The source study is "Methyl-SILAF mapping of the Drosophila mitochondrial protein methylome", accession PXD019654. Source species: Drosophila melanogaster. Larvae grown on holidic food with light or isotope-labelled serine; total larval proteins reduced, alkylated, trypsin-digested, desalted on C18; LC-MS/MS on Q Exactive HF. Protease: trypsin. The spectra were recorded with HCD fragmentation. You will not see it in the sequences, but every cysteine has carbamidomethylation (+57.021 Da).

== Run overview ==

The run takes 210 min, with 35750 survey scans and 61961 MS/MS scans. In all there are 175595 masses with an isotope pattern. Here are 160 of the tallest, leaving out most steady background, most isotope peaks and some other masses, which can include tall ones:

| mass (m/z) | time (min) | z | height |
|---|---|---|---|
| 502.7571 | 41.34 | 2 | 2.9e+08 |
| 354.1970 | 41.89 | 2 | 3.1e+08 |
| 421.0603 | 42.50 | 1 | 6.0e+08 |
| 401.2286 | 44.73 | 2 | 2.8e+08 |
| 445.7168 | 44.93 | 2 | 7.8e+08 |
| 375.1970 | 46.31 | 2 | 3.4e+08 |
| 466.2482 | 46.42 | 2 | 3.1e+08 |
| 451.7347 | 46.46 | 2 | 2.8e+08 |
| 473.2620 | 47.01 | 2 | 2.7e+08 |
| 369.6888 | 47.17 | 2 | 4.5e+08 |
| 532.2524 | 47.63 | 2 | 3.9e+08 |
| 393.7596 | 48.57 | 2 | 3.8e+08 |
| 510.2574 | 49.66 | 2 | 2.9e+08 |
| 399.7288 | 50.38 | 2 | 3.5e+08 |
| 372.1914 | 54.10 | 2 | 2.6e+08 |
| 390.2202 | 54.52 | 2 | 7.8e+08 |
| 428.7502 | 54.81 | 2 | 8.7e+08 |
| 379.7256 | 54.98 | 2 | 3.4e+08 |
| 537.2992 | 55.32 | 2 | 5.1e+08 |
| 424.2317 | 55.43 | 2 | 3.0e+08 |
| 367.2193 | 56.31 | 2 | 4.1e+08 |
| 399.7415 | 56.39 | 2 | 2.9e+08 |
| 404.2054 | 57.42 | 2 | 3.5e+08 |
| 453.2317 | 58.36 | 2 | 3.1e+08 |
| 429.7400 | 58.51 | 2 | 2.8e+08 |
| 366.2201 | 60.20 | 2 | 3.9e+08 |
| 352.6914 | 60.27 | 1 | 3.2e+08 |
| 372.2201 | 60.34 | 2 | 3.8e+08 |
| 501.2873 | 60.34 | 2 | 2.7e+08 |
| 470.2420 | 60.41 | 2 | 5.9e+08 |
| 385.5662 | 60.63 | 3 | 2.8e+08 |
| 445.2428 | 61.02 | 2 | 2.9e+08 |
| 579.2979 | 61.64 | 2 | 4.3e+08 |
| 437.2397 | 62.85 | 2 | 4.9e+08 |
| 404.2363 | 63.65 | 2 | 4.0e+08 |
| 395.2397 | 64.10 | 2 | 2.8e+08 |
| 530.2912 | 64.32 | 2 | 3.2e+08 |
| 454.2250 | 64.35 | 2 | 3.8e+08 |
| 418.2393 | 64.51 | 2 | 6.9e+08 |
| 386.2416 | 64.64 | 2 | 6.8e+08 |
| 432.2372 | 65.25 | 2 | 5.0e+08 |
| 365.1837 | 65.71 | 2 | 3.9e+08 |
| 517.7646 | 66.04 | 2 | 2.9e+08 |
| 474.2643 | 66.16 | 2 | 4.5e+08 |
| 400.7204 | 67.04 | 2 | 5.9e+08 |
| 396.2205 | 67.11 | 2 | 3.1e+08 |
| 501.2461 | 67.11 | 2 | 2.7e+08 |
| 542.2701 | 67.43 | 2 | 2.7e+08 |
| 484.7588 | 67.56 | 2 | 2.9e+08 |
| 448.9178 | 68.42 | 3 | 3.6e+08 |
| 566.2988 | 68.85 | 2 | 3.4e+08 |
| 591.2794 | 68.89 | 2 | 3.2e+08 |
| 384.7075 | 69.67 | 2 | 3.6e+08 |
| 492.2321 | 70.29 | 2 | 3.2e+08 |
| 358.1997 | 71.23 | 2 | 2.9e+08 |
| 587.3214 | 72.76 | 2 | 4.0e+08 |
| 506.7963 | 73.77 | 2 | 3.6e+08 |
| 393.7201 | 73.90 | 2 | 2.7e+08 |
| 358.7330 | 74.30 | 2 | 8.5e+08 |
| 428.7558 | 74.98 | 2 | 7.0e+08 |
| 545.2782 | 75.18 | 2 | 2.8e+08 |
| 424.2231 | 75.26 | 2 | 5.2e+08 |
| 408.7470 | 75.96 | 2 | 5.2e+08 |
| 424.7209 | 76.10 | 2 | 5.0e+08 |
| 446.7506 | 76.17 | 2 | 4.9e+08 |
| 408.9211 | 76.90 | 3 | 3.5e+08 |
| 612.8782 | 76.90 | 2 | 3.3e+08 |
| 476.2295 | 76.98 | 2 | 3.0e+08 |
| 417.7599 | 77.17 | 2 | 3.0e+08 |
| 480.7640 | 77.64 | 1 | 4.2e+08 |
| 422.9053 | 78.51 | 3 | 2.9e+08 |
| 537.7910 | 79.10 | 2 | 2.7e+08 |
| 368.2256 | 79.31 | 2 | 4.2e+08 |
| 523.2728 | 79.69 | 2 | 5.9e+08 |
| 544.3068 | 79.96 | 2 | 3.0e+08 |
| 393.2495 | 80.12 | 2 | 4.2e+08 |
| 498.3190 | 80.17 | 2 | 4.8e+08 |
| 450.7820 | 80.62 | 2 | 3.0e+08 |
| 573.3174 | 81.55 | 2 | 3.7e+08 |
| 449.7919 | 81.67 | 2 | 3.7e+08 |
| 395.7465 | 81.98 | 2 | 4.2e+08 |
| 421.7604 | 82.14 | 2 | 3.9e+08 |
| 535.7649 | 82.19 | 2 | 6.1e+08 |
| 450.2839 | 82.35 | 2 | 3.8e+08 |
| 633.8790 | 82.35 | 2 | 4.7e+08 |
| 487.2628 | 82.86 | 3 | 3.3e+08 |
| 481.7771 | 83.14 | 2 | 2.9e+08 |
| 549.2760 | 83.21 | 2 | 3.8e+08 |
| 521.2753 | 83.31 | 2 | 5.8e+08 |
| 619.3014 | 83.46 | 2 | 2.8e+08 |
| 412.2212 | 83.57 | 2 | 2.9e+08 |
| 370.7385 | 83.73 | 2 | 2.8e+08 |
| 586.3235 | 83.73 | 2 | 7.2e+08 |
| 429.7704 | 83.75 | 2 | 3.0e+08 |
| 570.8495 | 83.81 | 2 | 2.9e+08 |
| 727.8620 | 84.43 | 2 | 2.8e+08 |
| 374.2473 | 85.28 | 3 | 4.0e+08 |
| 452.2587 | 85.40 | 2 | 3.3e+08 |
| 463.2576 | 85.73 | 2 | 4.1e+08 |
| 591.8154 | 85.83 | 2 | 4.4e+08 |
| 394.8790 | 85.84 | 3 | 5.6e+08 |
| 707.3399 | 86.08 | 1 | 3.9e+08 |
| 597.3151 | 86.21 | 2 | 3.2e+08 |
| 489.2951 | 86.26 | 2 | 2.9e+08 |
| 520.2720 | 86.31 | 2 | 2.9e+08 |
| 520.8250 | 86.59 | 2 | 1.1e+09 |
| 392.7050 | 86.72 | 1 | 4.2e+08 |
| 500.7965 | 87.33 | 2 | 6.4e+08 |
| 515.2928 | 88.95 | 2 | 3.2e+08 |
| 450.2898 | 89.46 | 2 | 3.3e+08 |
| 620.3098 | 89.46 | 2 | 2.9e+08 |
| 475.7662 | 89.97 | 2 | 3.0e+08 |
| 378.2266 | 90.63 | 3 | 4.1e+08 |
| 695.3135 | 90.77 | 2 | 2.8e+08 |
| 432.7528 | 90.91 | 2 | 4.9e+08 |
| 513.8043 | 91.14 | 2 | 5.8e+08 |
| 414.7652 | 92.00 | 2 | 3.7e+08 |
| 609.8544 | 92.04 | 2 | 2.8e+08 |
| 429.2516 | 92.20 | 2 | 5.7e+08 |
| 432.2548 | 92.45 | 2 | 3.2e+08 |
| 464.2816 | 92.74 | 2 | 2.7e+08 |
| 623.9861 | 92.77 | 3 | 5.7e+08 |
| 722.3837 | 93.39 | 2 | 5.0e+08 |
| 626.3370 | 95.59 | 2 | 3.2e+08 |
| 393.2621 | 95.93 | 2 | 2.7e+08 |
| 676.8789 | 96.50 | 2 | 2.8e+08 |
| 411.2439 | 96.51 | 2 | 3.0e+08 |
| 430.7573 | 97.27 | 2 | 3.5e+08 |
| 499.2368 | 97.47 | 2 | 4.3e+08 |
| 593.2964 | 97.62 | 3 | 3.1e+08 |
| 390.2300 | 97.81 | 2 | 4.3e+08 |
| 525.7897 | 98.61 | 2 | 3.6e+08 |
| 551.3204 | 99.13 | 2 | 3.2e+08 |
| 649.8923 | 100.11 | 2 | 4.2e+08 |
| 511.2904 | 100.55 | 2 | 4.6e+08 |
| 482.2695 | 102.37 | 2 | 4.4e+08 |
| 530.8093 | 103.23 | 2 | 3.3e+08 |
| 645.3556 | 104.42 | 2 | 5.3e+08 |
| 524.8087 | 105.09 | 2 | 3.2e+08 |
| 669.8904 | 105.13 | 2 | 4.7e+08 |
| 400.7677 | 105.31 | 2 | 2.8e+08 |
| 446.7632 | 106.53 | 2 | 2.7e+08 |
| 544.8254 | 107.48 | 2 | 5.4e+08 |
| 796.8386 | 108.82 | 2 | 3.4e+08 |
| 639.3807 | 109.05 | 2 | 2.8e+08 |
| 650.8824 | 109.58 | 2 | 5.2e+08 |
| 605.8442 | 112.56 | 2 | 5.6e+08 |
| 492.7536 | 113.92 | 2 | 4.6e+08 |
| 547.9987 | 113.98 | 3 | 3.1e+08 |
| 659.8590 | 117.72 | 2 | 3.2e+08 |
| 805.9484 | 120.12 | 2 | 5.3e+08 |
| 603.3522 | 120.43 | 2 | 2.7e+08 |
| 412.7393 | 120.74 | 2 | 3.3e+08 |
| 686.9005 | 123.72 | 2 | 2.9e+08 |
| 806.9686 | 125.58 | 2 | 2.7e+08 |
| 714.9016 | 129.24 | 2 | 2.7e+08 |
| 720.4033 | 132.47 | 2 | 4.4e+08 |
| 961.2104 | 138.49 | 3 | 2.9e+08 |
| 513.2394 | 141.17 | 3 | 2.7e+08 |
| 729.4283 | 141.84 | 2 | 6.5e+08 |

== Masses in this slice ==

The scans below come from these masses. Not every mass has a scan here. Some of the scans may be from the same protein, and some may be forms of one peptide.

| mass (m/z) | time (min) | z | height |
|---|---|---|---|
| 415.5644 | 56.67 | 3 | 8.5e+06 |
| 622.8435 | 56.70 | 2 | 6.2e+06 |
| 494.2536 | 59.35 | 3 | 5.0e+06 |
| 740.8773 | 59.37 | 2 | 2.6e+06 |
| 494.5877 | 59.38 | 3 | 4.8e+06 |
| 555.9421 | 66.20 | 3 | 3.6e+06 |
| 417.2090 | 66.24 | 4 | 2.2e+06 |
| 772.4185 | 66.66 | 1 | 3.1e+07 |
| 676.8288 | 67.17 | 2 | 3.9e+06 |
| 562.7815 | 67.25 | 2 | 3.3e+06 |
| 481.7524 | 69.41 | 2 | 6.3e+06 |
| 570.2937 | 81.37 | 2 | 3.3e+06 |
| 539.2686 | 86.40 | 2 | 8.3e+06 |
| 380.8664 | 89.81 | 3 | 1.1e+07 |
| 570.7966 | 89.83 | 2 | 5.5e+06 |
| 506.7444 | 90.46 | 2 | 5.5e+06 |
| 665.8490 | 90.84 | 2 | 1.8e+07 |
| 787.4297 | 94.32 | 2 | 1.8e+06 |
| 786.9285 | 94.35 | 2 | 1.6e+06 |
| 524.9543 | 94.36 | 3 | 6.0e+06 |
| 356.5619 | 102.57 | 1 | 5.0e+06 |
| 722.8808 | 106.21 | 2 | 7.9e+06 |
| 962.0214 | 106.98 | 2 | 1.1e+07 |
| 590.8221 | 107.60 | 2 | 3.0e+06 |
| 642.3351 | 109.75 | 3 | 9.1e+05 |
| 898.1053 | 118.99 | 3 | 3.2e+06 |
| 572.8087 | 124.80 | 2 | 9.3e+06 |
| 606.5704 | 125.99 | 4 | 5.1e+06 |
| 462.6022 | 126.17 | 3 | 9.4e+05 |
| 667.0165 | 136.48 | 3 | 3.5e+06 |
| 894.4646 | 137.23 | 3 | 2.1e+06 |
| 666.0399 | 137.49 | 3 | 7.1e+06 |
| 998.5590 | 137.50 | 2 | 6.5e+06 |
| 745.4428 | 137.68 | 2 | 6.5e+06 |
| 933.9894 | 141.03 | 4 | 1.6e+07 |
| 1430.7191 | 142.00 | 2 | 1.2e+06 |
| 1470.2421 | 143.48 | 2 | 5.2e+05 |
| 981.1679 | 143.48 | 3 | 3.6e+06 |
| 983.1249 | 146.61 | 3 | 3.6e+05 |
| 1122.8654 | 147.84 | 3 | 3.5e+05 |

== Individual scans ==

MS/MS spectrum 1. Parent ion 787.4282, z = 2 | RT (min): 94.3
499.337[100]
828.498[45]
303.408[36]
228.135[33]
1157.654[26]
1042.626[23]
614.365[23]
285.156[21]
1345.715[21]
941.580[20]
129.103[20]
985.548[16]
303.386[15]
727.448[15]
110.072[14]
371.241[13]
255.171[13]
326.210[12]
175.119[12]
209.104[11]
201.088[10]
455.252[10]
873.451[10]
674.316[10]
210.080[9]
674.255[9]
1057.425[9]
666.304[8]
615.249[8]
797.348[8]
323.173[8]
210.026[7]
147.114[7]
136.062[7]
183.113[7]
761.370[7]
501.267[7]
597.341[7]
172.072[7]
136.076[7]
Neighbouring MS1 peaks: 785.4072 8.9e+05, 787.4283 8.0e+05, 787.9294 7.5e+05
Marked peaks: 147.114 (y1 +K), 499.337 (y4 +PVR), 614.365 (y5 +D), 727.448 (y6 +I), 828.498 (y7 +T), 941.580 (y8 +L), 1042.626 (y9 +T), 1157.654 (y10 +D), 1345.715 (y12 +GM), 228.135 (b2 +IN), 285.156 (b3 +G), 129.103 (y1-H2O), 597.341 (y5-NH3), 615.249 (b6-NH3), 172.072 (internal NG)
Proposed peptide: INGMDTLTIDPVRK with an M+1 precursor
Estimated confidence: 0.99
From: Carboxylic ester hydrolase (alpha-Est7, Q9VIB5)

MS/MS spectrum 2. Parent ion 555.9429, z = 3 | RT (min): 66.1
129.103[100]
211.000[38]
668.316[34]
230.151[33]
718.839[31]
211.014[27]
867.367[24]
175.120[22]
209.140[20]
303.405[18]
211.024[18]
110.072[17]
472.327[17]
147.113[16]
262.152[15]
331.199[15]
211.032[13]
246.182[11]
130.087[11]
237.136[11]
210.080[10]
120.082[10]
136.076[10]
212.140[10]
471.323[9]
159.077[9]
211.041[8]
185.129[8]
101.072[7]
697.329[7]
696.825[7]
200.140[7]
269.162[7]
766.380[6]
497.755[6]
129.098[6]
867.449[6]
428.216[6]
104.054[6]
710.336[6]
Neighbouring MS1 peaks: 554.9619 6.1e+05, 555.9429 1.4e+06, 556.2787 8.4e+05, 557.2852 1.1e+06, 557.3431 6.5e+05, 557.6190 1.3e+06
Marked peaks: 175.120 (y1 +R), 497.755 (y7 2+), 668.316 (y10 2+ +PDE), 718.839 (y11 2+ +T), 230.151 (b2 +TK), 331.199 (b3 +T), 212.140 (b2-H2O), 136.076 (immonium Y)
Proposed peptide: TKTPDEIREEYER
Estimated confidence: 0.90
From: LD27406p (Dmel\CG8531, Q7K0W1)

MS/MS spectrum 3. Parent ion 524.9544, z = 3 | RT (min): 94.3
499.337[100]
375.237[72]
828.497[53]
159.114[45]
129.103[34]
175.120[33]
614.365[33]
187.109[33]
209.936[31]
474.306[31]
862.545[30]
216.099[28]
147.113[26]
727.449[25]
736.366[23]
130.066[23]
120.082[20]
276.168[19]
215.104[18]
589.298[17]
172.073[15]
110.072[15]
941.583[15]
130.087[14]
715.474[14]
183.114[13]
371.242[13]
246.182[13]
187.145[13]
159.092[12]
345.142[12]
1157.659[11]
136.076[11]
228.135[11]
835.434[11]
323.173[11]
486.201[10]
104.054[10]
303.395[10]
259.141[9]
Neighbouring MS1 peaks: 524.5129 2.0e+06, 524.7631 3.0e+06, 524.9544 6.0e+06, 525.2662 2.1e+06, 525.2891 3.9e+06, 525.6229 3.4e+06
Marked peaks: 147.113 (y1 +K), 499.337 (y4 +PVR), 614.365 (y5 +D), 727.449 (y6 +I), 828.497 (y7 +T), 941.583 (y8 +L), 1157.659 (y10 +DT), 228.135 (b2 +IN), 129.103 (y1-H2O), 130.087 (y1-NH3), 104.054 (immonium M)
Proposed peptide: INGMDTLTIDPVRK
Estimated confidence: 0.99
From: Carboxylic ester hydrolase (alpha-Est7, Q9VIB5)

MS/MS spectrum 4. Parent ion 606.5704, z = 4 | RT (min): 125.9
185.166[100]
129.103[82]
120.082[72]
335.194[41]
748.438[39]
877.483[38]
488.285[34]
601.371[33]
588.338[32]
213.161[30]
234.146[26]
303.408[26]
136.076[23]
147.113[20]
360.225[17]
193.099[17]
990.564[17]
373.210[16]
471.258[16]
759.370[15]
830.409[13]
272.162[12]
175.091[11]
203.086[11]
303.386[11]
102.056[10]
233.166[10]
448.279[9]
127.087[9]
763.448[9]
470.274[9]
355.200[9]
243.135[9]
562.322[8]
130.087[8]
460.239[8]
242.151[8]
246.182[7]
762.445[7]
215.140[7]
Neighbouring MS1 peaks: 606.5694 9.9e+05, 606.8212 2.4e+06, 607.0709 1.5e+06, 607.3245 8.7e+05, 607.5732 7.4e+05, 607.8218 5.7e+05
Marked peaks: 147.113 (y1 +K), 246.182 (y2 +V), 360.225 (y3 +N), 488.285 (y4 +Q), 601.371 (y5 +L), 748.438 (y6 +F), 877.483 (y7 +E), 990.564 (y8 +L), 213.161 (b2 +LV), 129.103 (y1-H2O), 130.087 (y1-NH3), 470.274 (y4-H2O), 471.258 (y4-NH3), 185.166 (a2), 215.140 (internal LE-CO), 242.151 (internal LQ), 243.135 (internal LE), 102.056 (immonium E), 120.082 (immonium F), 136.076 (immonium Y)
Proposed peptide: LVGYKGEDNDKDVLEFLQNVK
Estimated confidence: 0.90
From: Carboxylic ester hydrolase (alpha-Est7, Q9VIB5)

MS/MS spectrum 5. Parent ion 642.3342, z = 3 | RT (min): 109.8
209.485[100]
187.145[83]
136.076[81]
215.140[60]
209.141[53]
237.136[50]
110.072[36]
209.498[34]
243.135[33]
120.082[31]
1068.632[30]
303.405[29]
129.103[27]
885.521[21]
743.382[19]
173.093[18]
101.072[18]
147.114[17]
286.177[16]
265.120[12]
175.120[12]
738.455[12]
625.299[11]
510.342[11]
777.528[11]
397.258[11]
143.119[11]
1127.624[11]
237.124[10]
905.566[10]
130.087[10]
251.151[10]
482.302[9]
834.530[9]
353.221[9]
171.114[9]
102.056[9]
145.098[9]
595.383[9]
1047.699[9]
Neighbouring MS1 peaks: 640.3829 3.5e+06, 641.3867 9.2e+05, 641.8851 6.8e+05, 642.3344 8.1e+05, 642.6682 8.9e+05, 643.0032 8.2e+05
Marked peaks: 147.114 (y1 +K), 397.258 (y3 +HI), 510.342 (y4 +I), 738.455 (y6 +EV), 885.521 (y7 +F), 1127.624 (y9 +NQ), 243.135 (b2 +IE), 129.103 (y1-H2O), 130.087 (y1-NH3), 215.140 (a2), 101.072 (immonium Q), 102.056 (immonium E), 110.072 (immonium H), 120.082 (immonium F), 136.076 (immonium Y)
Proposed peptide: IEYTYQNQFEVIHIK
Estimated confidence: 0.98
From: LD27406p (Dmel\CG8531, Q7K0W1)

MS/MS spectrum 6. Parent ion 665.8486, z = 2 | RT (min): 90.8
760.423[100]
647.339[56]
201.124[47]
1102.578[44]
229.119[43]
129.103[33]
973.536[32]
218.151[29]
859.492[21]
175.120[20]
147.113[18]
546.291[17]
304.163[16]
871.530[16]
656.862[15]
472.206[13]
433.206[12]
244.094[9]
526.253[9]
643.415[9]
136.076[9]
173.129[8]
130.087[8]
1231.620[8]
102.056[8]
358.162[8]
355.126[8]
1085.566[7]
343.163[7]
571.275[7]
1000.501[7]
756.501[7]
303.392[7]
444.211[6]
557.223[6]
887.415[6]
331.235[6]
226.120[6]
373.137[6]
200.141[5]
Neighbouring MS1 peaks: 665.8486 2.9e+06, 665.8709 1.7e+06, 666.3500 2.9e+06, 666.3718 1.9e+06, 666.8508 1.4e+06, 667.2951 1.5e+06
Marked peaks: 175.120 (y1 +R), 304.163 (y2 +E), 433.206 (y3 +E), 546.291 (y4 +L), 647.339 (y5 +T), 760.423 (y6 +L), 859.492 (y7 +V), 973.536 (y8 +N), 1102.578 (y9 +E), 1231.620 (y10 +E), 229.119 (b2 +VE), 358.162 (b3 +E), 472.206 (b4 +N), 571.275 (b5 +V), 201.124 (a2), 444.211 (a4), 244.094 (internal EN), 343.163 (internal ENV), 355.126 (internal EEN-H2O), 373.137 (internal EEN), 102.056 (immonium E)
Proposed peptide: VEENVLTLEER
Estimated confidence: 0.99
From: Carboxylic ester hydrolase (alpha-Est7, Q9VIB5)
Apparently also in the isolation window: ESDKDLAQLIAK (2+, m/z 665.87): 147.113 (y1), 218.151 (y2), 331.235 (y3), 643.415 (y6), 756.501 (y7), 871.530 (y8), 887.415 (b8), 1000.501 (b9)

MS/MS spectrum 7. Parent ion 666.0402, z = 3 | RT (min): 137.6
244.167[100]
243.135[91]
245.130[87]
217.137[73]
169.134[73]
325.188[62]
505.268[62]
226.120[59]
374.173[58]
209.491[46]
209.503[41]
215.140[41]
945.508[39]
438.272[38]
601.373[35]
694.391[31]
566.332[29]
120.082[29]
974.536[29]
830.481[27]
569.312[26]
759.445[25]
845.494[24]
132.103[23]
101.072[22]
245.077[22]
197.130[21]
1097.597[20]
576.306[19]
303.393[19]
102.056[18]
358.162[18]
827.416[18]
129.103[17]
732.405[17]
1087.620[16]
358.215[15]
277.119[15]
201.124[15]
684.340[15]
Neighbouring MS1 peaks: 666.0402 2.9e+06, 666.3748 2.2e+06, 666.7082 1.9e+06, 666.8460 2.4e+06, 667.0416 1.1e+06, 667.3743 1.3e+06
Marked peaks: 244.167 (y2 +PK), 601.373 (y5 +PFI), 759.445 (y7 +GT), 830.481 (y8 +A), 945.508 (y9 +D), 245.130 (b2 +LM), 569.312 (b5 +PQV), 129.103 (y1-H2O), 217.137 (a2), 325.188 (internal PQV), 358.215 (internal PFI), 438.272 (internal PQVL), 566.332 (internal PQVLQ), 694.391 (internal PQVLQQ), 101.072 (immonium Q), 120.082 (immonium F)
Proposed peptide: LMPQVLQQLDAGTPFIPK
Estimated confidence: 0.90
From: Carboxylic ester hydrolase (alpha-Est7, Q9VIB5)

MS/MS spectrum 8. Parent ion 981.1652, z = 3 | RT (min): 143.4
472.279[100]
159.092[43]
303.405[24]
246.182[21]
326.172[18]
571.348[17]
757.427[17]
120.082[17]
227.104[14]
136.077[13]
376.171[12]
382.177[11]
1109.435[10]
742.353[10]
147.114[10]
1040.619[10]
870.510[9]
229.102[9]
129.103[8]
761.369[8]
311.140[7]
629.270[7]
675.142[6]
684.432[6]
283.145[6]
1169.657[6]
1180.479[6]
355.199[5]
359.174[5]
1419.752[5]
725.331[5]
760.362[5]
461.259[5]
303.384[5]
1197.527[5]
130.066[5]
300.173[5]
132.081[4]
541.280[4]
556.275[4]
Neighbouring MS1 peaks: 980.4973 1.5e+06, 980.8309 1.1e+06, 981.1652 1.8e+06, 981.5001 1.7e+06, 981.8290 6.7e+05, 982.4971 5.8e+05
Marked peaks: 147.114 (y1 +K), 246.182 (y2 +V), 472.279 (y4 +PE), 571.348 (y5 +V), 757.427 (y6 +W), 870.510 (y7 +L), 1040.619 (y9 +GL), 1169.657 (y10 +E), 1419.752 (y12 +SY), 359.174 (b3 +TAW), 760.362 (b7), 129.103 (y1-H2O), 629.270 (b6-H2O), 742.353 (b7-H2O), 227.104 (internal PE), 229.102 (internal PM), 300.173 (internal LW), 326.172 (internal VPE), 376.171 (internal PMF), 120.082 (immonium F), 136.077 (immonium Y), 159.092 (immonium W), 761.369 (b7 M+1)
Proposed peptide: TAWSNSIPMFIGNTSYEGLLWVPEVK with an M+2 precursor
Estimated confidence: 0.80
Other contenders: TAWSNSIPMFIGN[Deamidated]TSYEGLLWVPEVK with an M+1 precursor (confidence 0.05)
Deamidation and a 13C precursor both add about 1 Da.
From: Carboxylic ester hydrolase (alpha-Est7, Q9VIB5)

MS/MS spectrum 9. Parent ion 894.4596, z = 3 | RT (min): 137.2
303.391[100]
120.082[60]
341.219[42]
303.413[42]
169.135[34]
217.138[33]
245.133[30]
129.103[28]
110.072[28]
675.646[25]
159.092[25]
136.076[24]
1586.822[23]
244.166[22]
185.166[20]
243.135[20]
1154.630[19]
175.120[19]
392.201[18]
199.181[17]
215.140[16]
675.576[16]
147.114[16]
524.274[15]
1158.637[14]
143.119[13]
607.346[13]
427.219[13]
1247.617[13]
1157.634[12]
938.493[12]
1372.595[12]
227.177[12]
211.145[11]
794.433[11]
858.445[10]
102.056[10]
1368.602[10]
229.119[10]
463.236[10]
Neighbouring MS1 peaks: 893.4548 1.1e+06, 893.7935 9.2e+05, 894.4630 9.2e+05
Marked peaks: 147.114 (y1 +K), 244.166 (y2 +P), 341.219 (y3 +P), 1154.630 (y10), 1586.822 (y14), 858.445 (y15 2+ +E), 245.133 (b2 +IM), 392.201 (b3 +F), 463.236 (b4 +A), 129.103 (y1-H2O), 217.138 (a2), 427.219 (internal PSLE), 524.274 (internal PSLEP), 102.056 (immonium E), 120.082 (immonium F)
Proposed peptide: IMFAFGPSLEPFSTPECVISKPPK with an M+2 precursor
Estimated confidence: 0.90
From: Carboxylic ester hydrolase (alpha-Est7, Q9VIB5)

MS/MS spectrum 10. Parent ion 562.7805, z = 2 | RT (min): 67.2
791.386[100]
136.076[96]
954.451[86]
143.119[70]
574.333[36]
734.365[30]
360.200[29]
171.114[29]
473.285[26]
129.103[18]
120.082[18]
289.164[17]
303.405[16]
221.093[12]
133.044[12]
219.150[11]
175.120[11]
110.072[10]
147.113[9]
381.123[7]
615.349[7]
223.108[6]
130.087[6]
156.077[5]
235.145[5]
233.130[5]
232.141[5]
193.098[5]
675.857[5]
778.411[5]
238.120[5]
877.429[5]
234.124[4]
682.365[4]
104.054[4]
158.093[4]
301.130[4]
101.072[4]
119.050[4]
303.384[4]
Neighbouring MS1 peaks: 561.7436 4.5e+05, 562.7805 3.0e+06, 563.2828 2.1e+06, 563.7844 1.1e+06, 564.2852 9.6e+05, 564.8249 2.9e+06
Marked peaks: 175.120 (y1 +R), 232.141 (y2 +G), 289.164 (y3 +G), 360.200 (y4 +A), 473.285 (y5 +L), 574.333 (y6 +T), 734.365 (y7 +C), 791.386 (y8 +G), 954.451 (y9 +Y), 171.114 (b2 +AV), 158.093 (y1-NH3), 143.119 (a2), 193.098 (internal YG-CO), 221.093 (internal YG), 381.123 (internal YGC), 133.044 (immonium C(cam)), 136.076 (immonium Y)
Proposed peptide: AVYGCTLAGGR
Estimated confidence: 0.99
From: LD27406p (Dmel\CG8531, Q7K0W1)

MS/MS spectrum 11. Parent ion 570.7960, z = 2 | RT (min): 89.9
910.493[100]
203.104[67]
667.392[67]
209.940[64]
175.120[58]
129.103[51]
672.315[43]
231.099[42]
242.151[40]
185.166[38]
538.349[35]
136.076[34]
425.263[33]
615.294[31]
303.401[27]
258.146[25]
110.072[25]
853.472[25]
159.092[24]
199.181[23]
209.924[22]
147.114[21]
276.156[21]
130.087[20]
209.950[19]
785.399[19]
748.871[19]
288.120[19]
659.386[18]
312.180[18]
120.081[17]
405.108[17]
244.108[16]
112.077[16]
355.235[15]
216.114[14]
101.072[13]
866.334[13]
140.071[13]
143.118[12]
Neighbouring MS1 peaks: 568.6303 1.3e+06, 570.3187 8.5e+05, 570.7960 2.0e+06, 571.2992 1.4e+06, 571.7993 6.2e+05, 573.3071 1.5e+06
Marked peaks: 175.120 (y1 +R), 312.180 (y2 +H), 425.263 (y3 +L), 538.349 (y4 +I), 667.392 (y5 +E), 853.472 (y6 +W), 910.493 (y7 +G), 231.099 (b2 +TE), 288.120 (b3 +G), 203.104 (a2), 216.114 (internal GW-CO), 244.108 (internal GW), 110.072 (immonium H), 159.092 (immonium W)
Proposed peptide: TEGWEILHR
Estimated confidence: 0.99
From: LD27406p (Dmel\CG8531, Q7K0W1)

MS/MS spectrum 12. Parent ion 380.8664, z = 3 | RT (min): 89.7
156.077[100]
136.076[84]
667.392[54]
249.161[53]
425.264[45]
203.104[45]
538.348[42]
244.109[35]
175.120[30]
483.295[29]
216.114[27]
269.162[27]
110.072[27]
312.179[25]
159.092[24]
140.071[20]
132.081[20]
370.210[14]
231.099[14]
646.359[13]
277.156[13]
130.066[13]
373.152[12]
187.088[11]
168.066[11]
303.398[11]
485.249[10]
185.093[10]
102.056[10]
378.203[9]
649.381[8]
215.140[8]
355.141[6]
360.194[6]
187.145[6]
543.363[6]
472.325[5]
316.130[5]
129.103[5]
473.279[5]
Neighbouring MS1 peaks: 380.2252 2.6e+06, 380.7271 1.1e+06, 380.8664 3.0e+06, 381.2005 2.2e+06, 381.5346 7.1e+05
Same neutral mass as scan 11, at another charge and at about the same time. The peaks in common include scan 11's b2, y1, y2, y3, y4 and y5.
Marked peaks: 175.120 (y1 +R), 312.179 (y2 +H), 425.264 (y3 +L), 538.348 (y4 +I), 667.392 (y5 +E), 231.099 (b2 +TE), 649.381 (y5-H2O), 203.104 (a2), 355.141 (internal EGW-H2O), 373.152 (internal EGW), 102.056 (immonium E), 110.072 (immonium H), 159.092 (immonium W)
Proposed peptide: TEGWEILHR
Estimated confidence: 0.99
From: LD27406p (Dmel\CG8531, Q7K0W1)

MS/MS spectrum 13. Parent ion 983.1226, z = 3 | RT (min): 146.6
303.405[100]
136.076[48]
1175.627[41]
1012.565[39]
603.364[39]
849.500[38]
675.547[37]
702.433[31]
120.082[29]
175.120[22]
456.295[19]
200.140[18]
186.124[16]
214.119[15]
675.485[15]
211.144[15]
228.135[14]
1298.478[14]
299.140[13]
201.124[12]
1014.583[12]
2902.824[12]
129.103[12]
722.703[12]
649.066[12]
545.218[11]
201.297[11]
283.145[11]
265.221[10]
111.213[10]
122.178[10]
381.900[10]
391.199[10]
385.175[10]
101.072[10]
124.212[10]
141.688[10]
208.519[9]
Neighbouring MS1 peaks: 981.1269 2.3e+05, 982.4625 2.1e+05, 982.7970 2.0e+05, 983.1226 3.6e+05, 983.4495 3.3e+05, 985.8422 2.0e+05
Marked peaks: 175.120 (y1 +R), 456.295 (y4 +PAL), 603.364 (y5 +F), 702.433 (y6 +V), 849.500 (y7 +F), 1012.565 (y8 +Y), 1175.627 (y9 +Y), 1298.478 (b12), 545.218 (b6-H2O), 201.124 (internal SI), 120.082 (immonium F), 136.076 (immonium Y)
Proposed peptide: TGSESTPDNYMDLCSIYYFVFPALR with an M+1 precursor
Estimated confidence: 0.90
From: Carboxylic ester hydrolase (alpha-Est7, Q9VIB5)

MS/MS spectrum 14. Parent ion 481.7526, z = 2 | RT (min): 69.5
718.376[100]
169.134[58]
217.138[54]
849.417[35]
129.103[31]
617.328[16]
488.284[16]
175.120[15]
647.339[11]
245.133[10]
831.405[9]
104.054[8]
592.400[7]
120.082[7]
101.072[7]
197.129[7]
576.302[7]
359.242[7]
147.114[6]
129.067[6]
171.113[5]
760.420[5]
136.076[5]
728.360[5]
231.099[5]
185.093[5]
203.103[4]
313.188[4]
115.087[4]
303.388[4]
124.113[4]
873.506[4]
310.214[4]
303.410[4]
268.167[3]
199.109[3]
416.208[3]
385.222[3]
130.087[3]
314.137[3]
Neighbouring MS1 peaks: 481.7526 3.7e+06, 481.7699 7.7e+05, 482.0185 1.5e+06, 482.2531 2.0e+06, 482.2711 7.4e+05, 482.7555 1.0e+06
Marked peaks: 175.120 (y1 +R), 359.242 (y3 +LA), 488.284 (y4 +E), 617.328 (y5 +E), 718.376 (y6 +T), 849.417 (y7 +M), 245.133 (b2 +IM), 831.405 (y7-H2O), 416.208 (y7-H2O 2+), 217.138 (a2), 203.103 (internal TE-CO), 231.099 (internal TE), 104.054 (immonium M)
Proposed peptide: IMTEELAR
Estimated confidence: 0.99
From: LD27406p (Dmel\CG8531, Q7K0W1)

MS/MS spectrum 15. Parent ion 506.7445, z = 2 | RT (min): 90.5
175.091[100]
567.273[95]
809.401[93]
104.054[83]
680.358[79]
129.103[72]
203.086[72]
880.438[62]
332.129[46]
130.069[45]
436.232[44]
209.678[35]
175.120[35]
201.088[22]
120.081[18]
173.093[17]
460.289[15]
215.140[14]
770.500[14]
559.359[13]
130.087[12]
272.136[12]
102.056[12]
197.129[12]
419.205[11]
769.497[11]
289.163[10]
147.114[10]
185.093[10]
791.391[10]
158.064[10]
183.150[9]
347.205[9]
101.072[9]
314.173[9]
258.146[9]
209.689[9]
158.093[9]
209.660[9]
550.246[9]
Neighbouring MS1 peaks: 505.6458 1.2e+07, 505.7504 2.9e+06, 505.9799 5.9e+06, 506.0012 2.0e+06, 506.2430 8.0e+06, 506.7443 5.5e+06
Marked peaks: 175.120 (y1 +R), 289.163 (y2 +N), 436.232 (y3 +F), 567.273 (y4 +M), 680.358 (y5 +I), 809.401 (y6 +E), 880.438 (y7 +A), 203.086 (b2 +MA), 332.129 (b3 +E), 158.093 (y1-NH3), 272.136 (y2-NH3), 419.205 (y3-NH3), 550.246 (y4-NH3), 791.391 (y6-H2O), 175.091 (a2), 173.093 (internal AE-CO), 201.088 (internal AE), 314.173 (internal AEI), 102.056 (immonium E), 104.054 (immonium M), 120.081 (immonium F)
Proposed peptide: MAEIMFNR with an M+1 precursor
Estimated confidence: 0.99
From: LD27406p (Dmel\CG8531, Q7K0W1)

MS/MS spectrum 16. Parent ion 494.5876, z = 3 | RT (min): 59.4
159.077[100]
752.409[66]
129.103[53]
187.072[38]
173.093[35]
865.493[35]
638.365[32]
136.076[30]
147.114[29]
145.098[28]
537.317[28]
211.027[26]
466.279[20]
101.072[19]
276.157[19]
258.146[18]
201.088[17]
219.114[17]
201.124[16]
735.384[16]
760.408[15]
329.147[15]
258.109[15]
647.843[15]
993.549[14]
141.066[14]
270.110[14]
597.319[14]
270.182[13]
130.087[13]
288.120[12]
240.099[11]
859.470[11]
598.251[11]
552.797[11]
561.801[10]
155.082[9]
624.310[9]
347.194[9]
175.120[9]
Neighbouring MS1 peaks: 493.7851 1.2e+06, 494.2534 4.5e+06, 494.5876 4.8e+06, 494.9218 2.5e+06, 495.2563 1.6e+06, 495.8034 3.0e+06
Marked peaks: 147.114 (y1 +K), 466.279 (y3 +YR), 537.317 (y4 +A), 638.365 (y5 +T), 752.409 (y6 +N), 865.493 (y7 +I), 993.549 (y8 +Q), 561.801 (y9 2+ +E), 597.319 (y10 2+ +A), 647.843 (y11 2+ +T), 187.072 (b2 +DA), 288.120 (b3 +T), 129.103 (y1-H2O), 130.087 (y1-NH3), 735.384 (y6-NH3), 552.797 (y9-H2O 2+), 270.110 (b3-H2O), 598.251 (b6-H2O), 159.077 (a2), 145.098 (internal AT-CO), 155.082 (internal AT-H2O), 173.093 (internal AT), 201.088 (internal AE), 240.099 (internal EQ-H2O), 258.109 (internal EQ), 329.147 (internal AEQ), 101.072 (immonium Q), 136.076 (immonium Y)
Proposed peptide: DATAEQINTAYRK with an M+1 precursor
Estimated confidence: 0.99
From: LD27406p (Dmel\CG8531, Q7K0W1)

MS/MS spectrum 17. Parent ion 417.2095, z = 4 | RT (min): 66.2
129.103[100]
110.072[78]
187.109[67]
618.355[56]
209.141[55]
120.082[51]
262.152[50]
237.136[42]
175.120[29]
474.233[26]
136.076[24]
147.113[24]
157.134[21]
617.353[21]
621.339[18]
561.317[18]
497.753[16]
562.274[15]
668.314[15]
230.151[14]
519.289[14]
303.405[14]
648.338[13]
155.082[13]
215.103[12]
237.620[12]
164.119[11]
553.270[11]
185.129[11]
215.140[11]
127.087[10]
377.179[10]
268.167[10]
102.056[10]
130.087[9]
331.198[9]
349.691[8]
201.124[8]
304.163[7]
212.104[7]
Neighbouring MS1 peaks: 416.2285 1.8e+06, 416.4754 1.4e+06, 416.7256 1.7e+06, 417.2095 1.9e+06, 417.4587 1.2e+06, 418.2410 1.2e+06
Same neutral mass as scan 2, in a different charge state and at about the same time. Shared peaks include that scan's b2, b3, y1, y7 2+ and y10 2+.
Marked peaks: 175.120 (y1 +R), 304.163 (y2 +E), 497.753 (y7 2+), 562.274 (y8 2+ +E), 668.314 (y10 2+ +PD), 230.151 (b2 +TK), 331.198 (b3 +T), 553.270 (y8-H2O 2+), 102.056 (immonium E), 136.076 (immonium Y)
Proposed peptide: TKTPDEIREEYER
Estimated confidence: 0.90
From: LD27406p (Dmel\CG8531, Q7K0W1)

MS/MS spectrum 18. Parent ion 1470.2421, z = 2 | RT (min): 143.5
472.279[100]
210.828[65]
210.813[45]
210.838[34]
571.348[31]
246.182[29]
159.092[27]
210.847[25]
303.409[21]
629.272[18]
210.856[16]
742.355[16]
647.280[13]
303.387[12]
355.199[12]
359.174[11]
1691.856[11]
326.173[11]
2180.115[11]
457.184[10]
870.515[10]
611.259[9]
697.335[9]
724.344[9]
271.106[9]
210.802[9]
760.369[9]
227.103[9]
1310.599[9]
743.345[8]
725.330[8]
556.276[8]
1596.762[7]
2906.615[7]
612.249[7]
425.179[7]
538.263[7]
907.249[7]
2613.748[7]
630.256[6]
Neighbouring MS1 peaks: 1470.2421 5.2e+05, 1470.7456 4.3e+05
Marked peaks: 246.182 (y2 +VK), 472.279 (y4 +PE), 571.348 (y5 +V), 870.515 (y7 +LW), 1691.856 (y15), 2180.115 (y19), 359.174 (b3 +TAW), 647.280 (b6 +SNS), 760.369 (b7 +I), 629.272 (b6-H2O), 630.256 (b6-NH3), 742.355 (b7-H2O), 743.345 (b7-NH3), 227.103 (internal PE), 326.173 (internal VPE), 159.092 (immonium W)
Proposed peptide: TAWSNSIPMFIGNTSYEGLLWVPEVK
Estimated confidence: 0.90
From: Carboxylic ester hydrolase (alpha-Est7, Q9VIB5)

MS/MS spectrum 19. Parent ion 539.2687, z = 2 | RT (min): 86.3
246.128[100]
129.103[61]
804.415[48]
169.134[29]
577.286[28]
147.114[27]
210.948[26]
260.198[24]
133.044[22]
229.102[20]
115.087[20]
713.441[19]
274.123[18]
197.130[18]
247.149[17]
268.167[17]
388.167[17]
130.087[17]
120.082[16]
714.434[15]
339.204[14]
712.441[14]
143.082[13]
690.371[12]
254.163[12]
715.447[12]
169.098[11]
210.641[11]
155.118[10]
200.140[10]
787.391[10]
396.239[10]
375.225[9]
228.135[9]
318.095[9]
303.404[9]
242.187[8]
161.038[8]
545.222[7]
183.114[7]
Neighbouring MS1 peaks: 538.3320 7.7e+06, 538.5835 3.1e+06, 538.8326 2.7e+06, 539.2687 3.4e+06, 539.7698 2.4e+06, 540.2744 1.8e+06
Marked peaks: 147.114 (y1 +K), 260.198 (y2 +L), 375.225 (y3 +D), 577.286 (y5 +SD), 690.371 (y6 +I), 804.415 (y7 +N), 274.123 (b2 +CL), 388.167 (b3 +N), 129.103 (y1-H2O), 130.087 (y1-NH3), 242.187 (y2-H2O), 787.391 (y7-NH3), 133.044 (a1), 246.128 (a2), 200.140 (internal LN-CO), 228.135 (internal LN), 318.095 (internal SDD)
Proposed peptide: CLNISDDLK
Estimated confidence: 0.99
From: Carboxylic ester hydrolase (alpha-Est7, Q9VIB5)

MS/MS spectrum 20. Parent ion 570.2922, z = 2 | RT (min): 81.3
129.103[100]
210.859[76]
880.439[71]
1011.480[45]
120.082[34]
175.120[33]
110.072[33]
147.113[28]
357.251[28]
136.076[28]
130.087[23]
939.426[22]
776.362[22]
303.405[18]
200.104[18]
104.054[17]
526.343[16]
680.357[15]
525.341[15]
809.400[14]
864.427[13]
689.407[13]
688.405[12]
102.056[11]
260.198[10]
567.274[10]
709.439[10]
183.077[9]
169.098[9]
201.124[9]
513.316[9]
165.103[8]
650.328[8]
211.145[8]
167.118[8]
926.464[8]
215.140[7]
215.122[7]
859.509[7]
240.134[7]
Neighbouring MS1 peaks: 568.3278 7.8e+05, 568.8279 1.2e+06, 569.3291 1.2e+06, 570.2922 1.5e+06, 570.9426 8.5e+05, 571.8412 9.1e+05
Marked peaks: 175.120 (y1 +R), 567.274 (y4 +MFN), 680.357 (y5 +I), 809.400 (y6 +E), 880.439 (y7 +A), 1011.480 (y8 +M), 102.056 (immonium E), 104.054 (immonium M), 120.082 (immonium F)
Proposed peptide: KMAEIMFNR
Estimated confidence: 0.99
From: LD27406p (Dmel\CG8531, Q7K0W1)

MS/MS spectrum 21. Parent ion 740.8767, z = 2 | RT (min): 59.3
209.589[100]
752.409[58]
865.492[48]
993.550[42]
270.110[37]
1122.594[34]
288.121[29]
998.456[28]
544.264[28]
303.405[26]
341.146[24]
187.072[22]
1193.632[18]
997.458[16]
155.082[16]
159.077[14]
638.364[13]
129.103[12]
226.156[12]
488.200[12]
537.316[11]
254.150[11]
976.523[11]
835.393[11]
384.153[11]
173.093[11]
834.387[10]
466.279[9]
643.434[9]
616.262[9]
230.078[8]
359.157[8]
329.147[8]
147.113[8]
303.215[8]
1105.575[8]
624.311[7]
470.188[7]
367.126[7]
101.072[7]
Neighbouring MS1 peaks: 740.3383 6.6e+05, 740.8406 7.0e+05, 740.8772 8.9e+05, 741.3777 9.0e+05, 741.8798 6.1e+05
Marked peaks: 147.113 (y1 +K), 303.215 (y2 +R), 466.279 (y3 +Y), 537.316 (y4 +A), 638.364 (y5 +T), 752.409 (y6 +N), 865.492 (y7 +I), 993.550 (y8 +Q), 1122.594 (y9 +E), 1193.632 (y10 +A), 187.072 (b2 +DA), 288.121 (b3 +T), 359.157 (b4 +A), 488.200 (b5 +E), 616.262 (b6 +Q), 129.103 (y1-H2O), 976.523 (y8-NH3), 1105.575 (y9-NH3), 270.110 (b3-H2O), 341.146 (b4-H2O), 470.188 (b5-H2O), 997.458 (b10-H2O), 159.077 (a2), 155.082 (internal AT-H2O), 173.093 (internal AT), 329.147 (internal AEQ), 101.072 (immonium Q)
Proposed peptide: DATAEQINTAYRK
Estimated confidence: 0.99
From: LD27406p (Dmel\CG8531, Q7K0W1)

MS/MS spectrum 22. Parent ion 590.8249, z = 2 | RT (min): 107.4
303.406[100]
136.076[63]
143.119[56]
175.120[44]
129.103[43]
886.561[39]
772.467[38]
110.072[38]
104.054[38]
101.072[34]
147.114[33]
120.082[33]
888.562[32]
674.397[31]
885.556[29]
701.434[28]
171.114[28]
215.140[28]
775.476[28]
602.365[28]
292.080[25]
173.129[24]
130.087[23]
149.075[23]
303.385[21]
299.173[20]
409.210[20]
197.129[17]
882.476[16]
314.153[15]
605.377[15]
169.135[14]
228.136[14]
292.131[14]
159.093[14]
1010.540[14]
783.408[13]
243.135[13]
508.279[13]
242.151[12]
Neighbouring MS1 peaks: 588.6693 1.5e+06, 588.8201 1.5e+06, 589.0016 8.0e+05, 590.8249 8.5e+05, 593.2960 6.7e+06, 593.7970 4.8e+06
Marked peaks: 147.114 (y1 +K), 409.210 (y3 +FD), 508.279 (y4 +V), 783.408 (y6 +QF), 882.476 (y7 +V), 1010.540 (y8 +Q), 171.114 (b2 +AV), 299.173 (b3 +Q), 129.103 (y1-H2O), 130.087 (y1-NH3), 143.119 (a2), 101.072 (immonium Q), 120.082 (immonium F)
Proposed peptide: AVQVQFVFDK
Estimated confidence: 0.99
From: Carboxylic ester hydrolase (alpha-Est7, Q9VIB5)

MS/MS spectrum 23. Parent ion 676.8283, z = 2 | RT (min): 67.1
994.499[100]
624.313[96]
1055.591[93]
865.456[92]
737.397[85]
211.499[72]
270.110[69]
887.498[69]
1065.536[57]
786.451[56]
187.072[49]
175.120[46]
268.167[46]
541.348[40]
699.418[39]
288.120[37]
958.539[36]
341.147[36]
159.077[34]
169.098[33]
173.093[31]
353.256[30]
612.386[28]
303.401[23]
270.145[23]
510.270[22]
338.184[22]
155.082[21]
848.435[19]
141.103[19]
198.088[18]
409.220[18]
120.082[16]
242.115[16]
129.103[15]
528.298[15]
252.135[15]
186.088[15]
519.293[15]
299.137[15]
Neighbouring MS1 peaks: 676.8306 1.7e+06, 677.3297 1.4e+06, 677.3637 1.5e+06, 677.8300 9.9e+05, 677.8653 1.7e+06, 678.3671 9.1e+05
Compared with scan 21, this peptide measures about 128.10 Da lighter. Shared peaks include scan 21's b2 and b3. Shifted by that mass: scan 21's y2 to 175.120 (y1 here), y3 to 338.184 (y2 here), y4 to 409.220 (y3 here), y5 to 510.270 (y4 here), y6 to 624.313 (y5 here).
Marked peaks: 175.120 (y1 +R), 338.184 (y2 +Y), 409.220 (y3 +A), 510.270 (y4 +T), 624.313 (y5 +N), 737.397 (y6 +I), 865.456 (y7 +Q), 994.499 (y8 +E), 1065.536 (y9 +A), 187.072 (b2 +DA), 288.120 (b3 +T), 848.435 (y7-NH3), 270.110 (b3-H2O), 341.147 (b4-H2O), 159.077 (a2), 155.082 (internal AT-H2O), 173.093 (internal AT)
Proposed peptide: DATAEQINTAYR
Estimated confidence: 0.99
From: LD27406p (Dmel\CG8531, Q7K0W1)

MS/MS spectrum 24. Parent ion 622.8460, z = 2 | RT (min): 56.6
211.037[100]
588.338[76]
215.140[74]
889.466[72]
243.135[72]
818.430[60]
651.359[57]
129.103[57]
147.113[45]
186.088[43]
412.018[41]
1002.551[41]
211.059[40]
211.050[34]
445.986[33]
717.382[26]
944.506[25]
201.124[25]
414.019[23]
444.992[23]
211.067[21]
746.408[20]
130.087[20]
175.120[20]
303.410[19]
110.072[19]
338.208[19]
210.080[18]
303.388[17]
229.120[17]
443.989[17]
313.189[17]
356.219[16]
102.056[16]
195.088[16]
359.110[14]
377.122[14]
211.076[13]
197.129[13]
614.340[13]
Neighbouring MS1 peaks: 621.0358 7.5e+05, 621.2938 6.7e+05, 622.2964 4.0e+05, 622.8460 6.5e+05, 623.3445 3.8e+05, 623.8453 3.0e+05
Marked peaks: 147.113 (y1 +K), 588.338 (y5), 717.382 (y6 +E), 818.430 (y7 +T), 889.466 (y8 +A), 1002.551 (y9 +L), 243.135 (b2 +EL), 356.219 (b3 +L), 129.103 (y1-H2O), 130.087 (y1-NH3), 338.208 (b3-H2O), 102.056 (a1), 215.140 (a2), 313.189 (internal PSK)
Proposed peptide: ELLATEPSKEK
Estimated confidence: 0.99
From: Carboxylic ester hydrolase (alpha-Est7, Q9VIB5)

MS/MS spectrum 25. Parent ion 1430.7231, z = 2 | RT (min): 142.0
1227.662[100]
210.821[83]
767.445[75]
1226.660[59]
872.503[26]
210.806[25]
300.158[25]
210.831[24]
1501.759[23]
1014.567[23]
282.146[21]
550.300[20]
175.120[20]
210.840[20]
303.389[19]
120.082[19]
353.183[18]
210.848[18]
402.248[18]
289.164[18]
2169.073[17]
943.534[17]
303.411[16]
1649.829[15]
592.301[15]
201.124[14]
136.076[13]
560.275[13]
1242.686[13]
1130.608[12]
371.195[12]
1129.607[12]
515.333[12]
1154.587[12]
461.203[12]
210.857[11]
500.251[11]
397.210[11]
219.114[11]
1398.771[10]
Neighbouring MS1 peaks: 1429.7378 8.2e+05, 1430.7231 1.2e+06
Marked peaks: 175.120 (y1 +R), 767.445 (y7), 1129.607 (y10 +YAQ), 1226.660 (y11 +P), 201.124 (b2 +LS), 592.301 (b5 +LYD), 282.146 (internal EGI-H2O), 300.158 (internal EGI), 397.210 (internal EGIP), 120.082 (immonium F), 136.076 (immonium Y), 1130.608 (y10 M+1), 1227.662 (y11 M+1)
Proposed peptide: LSLYDVPYFSFEGIPYAQPPVGELR with an M+3 precursor
Estimated confidence: 0.85
From: Carboxylic ester hydrolase (alpha-Est7, Q9VIB5)

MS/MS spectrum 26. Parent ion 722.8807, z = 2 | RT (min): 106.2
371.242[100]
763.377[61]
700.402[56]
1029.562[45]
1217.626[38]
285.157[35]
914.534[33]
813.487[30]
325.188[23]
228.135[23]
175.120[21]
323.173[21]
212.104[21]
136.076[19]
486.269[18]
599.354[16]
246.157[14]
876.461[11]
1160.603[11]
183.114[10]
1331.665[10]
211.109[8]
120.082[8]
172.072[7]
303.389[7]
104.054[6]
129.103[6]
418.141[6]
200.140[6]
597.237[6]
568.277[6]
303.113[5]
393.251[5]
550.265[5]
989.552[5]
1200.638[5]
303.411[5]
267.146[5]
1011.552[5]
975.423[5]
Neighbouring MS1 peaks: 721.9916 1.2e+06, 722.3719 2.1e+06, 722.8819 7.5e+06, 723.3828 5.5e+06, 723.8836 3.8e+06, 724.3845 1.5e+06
Against scan 3, this peptide measures about 128.09 Da lighter. Recurring here: that scan's b2. Shifted by that mass: that scan's y4 to 371.242 (y3 here), y5 to 486.269 (y4 here), y6 to 599.354 (y5 here), y7 to 700.402 (y6 here), y8 to 813.487 (y7 here).
Marked peaks: 175.120 (y1 +R), 371.242 (y3 +PV), 486.269 (y4 +D), 599.354 (y5 +I), 700.402 (y6 +T), 813.487 (y7 +L), 914.534 (y8 +T), 1029.562 (y9 +D), 1160.603 (y10 +M), 1217.626 (y11 +G), 1331.665 (y12 +N), 228.135 (b2 +IN), 285.157 (b3 +G), 1011.552 (y9-H2O), 211.109 (b2-NH3), 267.146 (b3-H2O), 200.140 (a2), 172.072 (internal NG), 303.113 (internal NGM), 418.141 (internal NGMD), 104.054 (immonium M)
Proposed peptide: INGMDTLTIDPVR
Estimated confidence: 0.99
From: Carboxylic ester hydrolase (alpha-Est7, Q9VIB5)

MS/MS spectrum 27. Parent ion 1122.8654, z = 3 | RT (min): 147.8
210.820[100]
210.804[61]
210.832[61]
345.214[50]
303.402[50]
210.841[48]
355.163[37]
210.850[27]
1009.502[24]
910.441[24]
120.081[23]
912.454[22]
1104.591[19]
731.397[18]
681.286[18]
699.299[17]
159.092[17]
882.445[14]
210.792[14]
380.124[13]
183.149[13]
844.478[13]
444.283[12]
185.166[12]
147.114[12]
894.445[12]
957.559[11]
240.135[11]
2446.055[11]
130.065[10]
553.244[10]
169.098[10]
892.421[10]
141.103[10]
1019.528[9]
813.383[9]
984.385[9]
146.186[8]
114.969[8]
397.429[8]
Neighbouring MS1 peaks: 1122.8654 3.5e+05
Marked peaks: none
Proposed peptide: none found

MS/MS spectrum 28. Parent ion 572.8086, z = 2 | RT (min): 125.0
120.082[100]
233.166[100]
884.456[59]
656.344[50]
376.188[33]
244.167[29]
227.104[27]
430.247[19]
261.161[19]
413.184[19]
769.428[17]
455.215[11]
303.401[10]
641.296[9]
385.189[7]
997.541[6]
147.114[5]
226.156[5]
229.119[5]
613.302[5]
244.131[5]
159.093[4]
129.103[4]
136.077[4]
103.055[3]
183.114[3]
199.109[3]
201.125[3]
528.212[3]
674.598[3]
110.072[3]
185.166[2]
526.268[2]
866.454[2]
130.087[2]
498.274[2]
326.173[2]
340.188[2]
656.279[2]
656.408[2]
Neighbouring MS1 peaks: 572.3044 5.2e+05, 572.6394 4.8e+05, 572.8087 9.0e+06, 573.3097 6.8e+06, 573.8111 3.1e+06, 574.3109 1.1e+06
Marked peaks: 147.114 (y1 +K), 244.167 (y2 +P), 430.247 (y3 +W), 656.344 (y5 +PE), 769.428 (y6 +L), 884.456 (y7 +D), 997.541 (y8 +I), 261.161 (b2 +FI), 376.188 (b3 +D), 129.103 (y1-H2O), 130.087 (y1-NH3), 226.156 (y2-H2O), 233.166 (a2), 199.109 (internal PE-CO), 201.125 (internal ID-CO), 227.104 (internal PE), 229.119 (internal ID), 326.173 (internal DLP), 340.188 (internal LPE), 413.184 (internal PEW), 455.215 (internal DLPE), 526.268 (internal LPEW), 120.082 (immonium F), 159.093 (immonium W)
Proposed peptide: FIDLPEWPK
Estimated confidence: 0.99
From: Carboxylic ester hydrolase (alpha-Est7, Q9VIB5)

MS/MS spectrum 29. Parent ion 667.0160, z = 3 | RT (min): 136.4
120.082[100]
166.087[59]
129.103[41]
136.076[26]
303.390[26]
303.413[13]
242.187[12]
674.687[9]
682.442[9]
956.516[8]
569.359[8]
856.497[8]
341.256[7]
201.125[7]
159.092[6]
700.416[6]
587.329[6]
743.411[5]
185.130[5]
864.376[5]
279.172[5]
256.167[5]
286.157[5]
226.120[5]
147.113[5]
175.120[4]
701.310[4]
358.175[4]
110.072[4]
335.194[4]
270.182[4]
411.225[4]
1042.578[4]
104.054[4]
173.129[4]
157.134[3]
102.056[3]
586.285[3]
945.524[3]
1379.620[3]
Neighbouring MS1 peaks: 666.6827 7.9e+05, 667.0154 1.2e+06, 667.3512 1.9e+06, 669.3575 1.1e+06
Marked peaks: 166.087 (y1 +F), 279.172 (y2 +L), 586.285 (y14 3+), 242.187 (b2 +LK), 341.256 (b3 +V), 743.411 (b6 +WES), 856.497 (b7 +L), 173.129 (internal SL-CO), 201.125 (internal SL), 286.157 (internal VW), 358.175 (internal DNK), 102.056 (immonium E), 120.082 (immonium F), 136.076 (immonium Y), 159.092 (immonium W)
Proposed peptide: LKVWESLYDDNKDLLF with an M+1 precursor
Estimated confidence: 0.85
From: Carboxylic ester hydrolase (alpha-Est7, Q9VIB5)

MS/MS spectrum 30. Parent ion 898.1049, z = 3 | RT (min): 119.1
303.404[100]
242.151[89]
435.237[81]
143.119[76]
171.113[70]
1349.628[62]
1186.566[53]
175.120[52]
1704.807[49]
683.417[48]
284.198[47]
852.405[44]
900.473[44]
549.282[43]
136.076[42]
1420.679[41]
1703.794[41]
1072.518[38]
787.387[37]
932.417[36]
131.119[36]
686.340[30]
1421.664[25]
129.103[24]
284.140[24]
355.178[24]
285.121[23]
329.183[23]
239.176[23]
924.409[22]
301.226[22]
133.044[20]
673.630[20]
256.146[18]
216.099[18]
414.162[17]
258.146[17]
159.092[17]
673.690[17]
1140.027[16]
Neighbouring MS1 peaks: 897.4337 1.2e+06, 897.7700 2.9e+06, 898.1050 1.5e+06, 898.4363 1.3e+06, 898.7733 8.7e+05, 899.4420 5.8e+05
Marked peaks: 175.120 (y1 +R), 435.237 (y3 +PY), 549.282 (y4 +N), 686.340 (y5 +H), 787.387 (y6 +T), 900.473 (y7 +I), 1072.518 (y9 +GD), 1186.566 (y10 +N), 1349.628 (y11 +Y), 1420.679 (y12 +A), 1703.794 (y14 +PW), 852.405 (y14 2+), 932.417 (y15 2+ +C), 1140.027 (y20 2+), 171.113 (b2 +GI), 284.198 (b3 +L), 143.119 (a2), 216.099 (internal QS), 242.151 (internal LQ), 256.146 (internal PW-CO), 284.140 (internal PW), 329.183 (internal LQS), 355.178 (internal PWA), 133.044 (immonium C(cam)), 136.076 (immonium Y), 159.092 (immonium W), 1704.807 (y14 M+1)
Proposed peptide: GILQSGSAICPWAYNGDITHNPYR with an M+2 precursor
Estimated confidence: 0.98
From: Carboxylic ester hydrolase (alpha-Est7, Q9VIB5)

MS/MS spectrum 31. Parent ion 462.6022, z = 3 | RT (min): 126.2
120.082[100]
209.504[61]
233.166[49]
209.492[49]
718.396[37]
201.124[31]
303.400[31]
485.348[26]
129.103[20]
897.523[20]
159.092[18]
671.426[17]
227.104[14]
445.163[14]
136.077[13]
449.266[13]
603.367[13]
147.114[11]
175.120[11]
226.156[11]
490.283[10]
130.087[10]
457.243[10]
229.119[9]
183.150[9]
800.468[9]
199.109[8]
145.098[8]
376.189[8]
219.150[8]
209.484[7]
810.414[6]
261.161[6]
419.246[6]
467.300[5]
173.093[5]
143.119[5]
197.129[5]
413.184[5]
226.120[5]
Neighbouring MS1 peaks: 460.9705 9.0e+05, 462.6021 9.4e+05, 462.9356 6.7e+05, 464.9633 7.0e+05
Against scan 28, this peptide measures about 241.18 Da heavier. Recurring here: that scan's b2, b3 and y1. Shifted by that mass: scan 28's y2 to 485.348 (y4 here), y3 to 671.426 (y5 here), y5 to 897.523 (y7 here).
Marked peaks: 147.114 (y1 +K), 485.348 (y4 +PKL), 671.426 (y5 +W), 800.468 (y6 +E), 897.523 (y7 +P), 449.266 (y7 2+), 261.161 (b2 +FI), 376.189 (b3 +D), 129.103 (y1-H2O), 130.087 (y1-NH3), 233.166 (a2), 199.109 (internal PE-CO), 201.124 (internal ID-CO), 226.156 (internal PK), 227.104 (internal PE), 229.119 (internal ID), 413.184 (internal PEW), 120.082 (immonium F), 159.092 (immonium W)
Proposed peptide: FIDLPEWPKLK
Estimated confidence: 0.99
From: Carboxylic ester hydrolase (alpha-Est7, Q9VIB5)

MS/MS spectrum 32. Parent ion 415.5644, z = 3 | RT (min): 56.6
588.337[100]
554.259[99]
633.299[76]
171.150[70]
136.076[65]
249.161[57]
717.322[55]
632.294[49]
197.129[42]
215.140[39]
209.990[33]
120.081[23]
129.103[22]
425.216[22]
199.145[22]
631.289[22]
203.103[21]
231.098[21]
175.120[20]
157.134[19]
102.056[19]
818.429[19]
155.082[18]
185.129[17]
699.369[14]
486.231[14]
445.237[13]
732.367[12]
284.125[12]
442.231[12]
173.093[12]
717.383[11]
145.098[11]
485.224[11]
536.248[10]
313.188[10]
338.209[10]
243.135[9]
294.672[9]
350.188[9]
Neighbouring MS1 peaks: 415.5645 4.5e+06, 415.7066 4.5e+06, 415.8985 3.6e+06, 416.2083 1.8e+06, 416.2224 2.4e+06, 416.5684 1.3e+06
Same neutral mass as scan 24, in a different charge state and at about the same time. The peaks in common include that scan's b2, y5, y6 and y7.
Marked peaks: 588.337 (y5), 294.672 (y5 2+), 717.383 (y6 +E), 818.429 (y7 +T), 445.237 (y8 2+ +A), 243.135 (b2 +EL), 129.103 (y1-H2O), 699.369 (y6-H2O), 350.188 (y6-H2O 2+), 338.209 (b3-H2O), 102.056 (a1), 215.140 (a2), 313.188 (internal PSK), 442.231 (internal EPSK)
Proposed peptide: ELLATEPSKEK
Estimated confidence: 0.99
From: Carboxylic ester hydrolase (alpha-Est7, Q9VIB5)

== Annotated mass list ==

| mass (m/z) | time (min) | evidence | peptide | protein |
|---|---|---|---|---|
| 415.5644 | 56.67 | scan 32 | ELLATEPSKEK | alpha-Est7 |
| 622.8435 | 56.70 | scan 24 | ELLATEPSKEK | alpha-Est7 |
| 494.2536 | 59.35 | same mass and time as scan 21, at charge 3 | DATAEQINTAYRK | LD27406p (Q7K0W1) |
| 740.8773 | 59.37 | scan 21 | DATAEQINTAYRK | LD27406p (Q7K0W1) |
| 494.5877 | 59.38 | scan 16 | DATAEQINTAYRK with an M+1 precursor | LD27406p (Q7K0W1) |
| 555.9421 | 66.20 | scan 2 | TKTPDEIREEYER | LD27406p (Q7K0W1) |
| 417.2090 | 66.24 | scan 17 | TKTPDEIREEYER | LD27406p (Q7K0W1) |
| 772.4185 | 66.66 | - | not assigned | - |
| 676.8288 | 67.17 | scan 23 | DATAEQINTAYR | LD27406p (Q7K0W1) |
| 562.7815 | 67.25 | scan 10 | AVYGCTLAGGR | LD27406p (Q7K0W1) |
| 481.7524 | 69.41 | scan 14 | IMTEELAR | LD27406p (Q7K0W1) |
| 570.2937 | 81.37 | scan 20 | KMAEIMFNR | LD27406p (Q7K0W1) |
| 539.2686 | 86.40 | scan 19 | CLNISDDLK | alpha-Est7 |
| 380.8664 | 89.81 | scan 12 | TEGWEILHR | LD27406p (Q7K0W1) |
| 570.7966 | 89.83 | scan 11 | TEGWEILHR | LD27406p (Q7K0W1) |
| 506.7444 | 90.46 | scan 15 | MAEIMFNR with an M+1 precursor | LD27406p (Q7K0W1) |
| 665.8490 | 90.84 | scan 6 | VEENVLTLEER | alpha-Est7 |
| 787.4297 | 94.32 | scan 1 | INGMDTLTIDPVRK with an M+1 precursor | alpha-Est7 |
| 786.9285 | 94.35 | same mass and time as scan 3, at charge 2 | INGMDTLTIDPVRK | alpha-Est7 |
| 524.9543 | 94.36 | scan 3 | INGMDTLTIDPVRK | alpha-Est7 |
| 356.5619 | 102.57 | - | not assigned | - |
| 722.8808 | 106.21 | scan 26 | INGMDTLTIDPVR | alpha-Est7 |
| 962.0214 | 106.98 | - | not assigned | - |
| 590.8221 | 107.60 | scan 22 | AVQVQFVFDK | alpha-Est7 |
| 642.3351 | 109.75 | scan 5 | IEYTYQNQFEVIHIK | LD27406p (Q7K0W1) |
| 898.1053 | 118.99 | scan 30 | GILQSGSAICPWAYNGDITHNPYR with an M+2 precursor | alpha-Est7 |
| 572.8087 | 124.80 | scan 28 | FIDLPEWPK | alpha-Est7 |
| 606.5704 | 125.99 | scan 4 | LVGYKGEDNDKDVLEFLQNVK | alpha-Est7 |
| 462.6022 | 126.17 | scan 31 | FIDLPEWPKLK | alpha-Est7 |
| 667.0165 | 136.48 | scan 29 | LKVWESLYDDNKDLLF with an M+1 precursor | alpha-Est7 |
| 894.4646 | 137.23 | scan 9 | IMFAFGPSLEPFSTPECVISKPPK with an M+2 precursor | alpha-Est7 |
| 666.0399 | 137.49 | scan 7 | LMPQVLQQLDAGTPFIPK | alpha-Est7 |
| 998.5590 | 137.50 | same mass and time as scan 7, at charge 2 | LMPQVLQQLDAGTPFIPK | alpha-Est7 |
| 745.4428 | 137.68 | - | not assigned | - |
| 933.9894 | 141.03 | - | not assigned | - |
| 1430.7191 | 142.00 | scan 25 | LSLYDVPYFSFEGIPYAQPPVGELR with an M+3 precursor | alpha-Est7 |
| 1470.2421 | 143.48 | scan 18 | TAWSNSIPMFIGNTSYEGLLWVPEVK | alpha-Est7 |
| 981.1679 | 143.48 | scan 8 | TAWSNSIPMFIGNTSYEGLLWVPEVK with an M+2 precursor (uncertain) | alpha-Est7 |
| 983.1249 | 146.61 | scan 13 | TGSESTPDNYMDLCSIYYFVFPALR with an M+1 precursor | alpha-Est7 |
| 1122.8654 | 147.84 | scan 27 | not assigned | - |

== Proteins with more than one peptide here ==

- Scans 1, 3, 4, 6, 7, 8, 9, 13, 18, 19, 22, 24, 25, 26, 28, 29, 30, 31 and 32: 16 peptides of Carboxylic ester hydrolase (alpha-Est7, Q9VIB5). These scans cover residues 48-72, 95-104, 240-263, 267-287, 294-304, 308-331, 336-390, 404-428, 519-532 and 539-572 of its 572 residues.
- Scans 2, 5, 10, 11, 12, 14, 15, 16, 17, 20, 21 and 23: 9 peptides of LD27406p (Dmel\CG8531, Q7K0W1). These scans cover residues 25-37, 54-62, 89-110, 442-449, 457-467 and 516-530 of its 545 residues.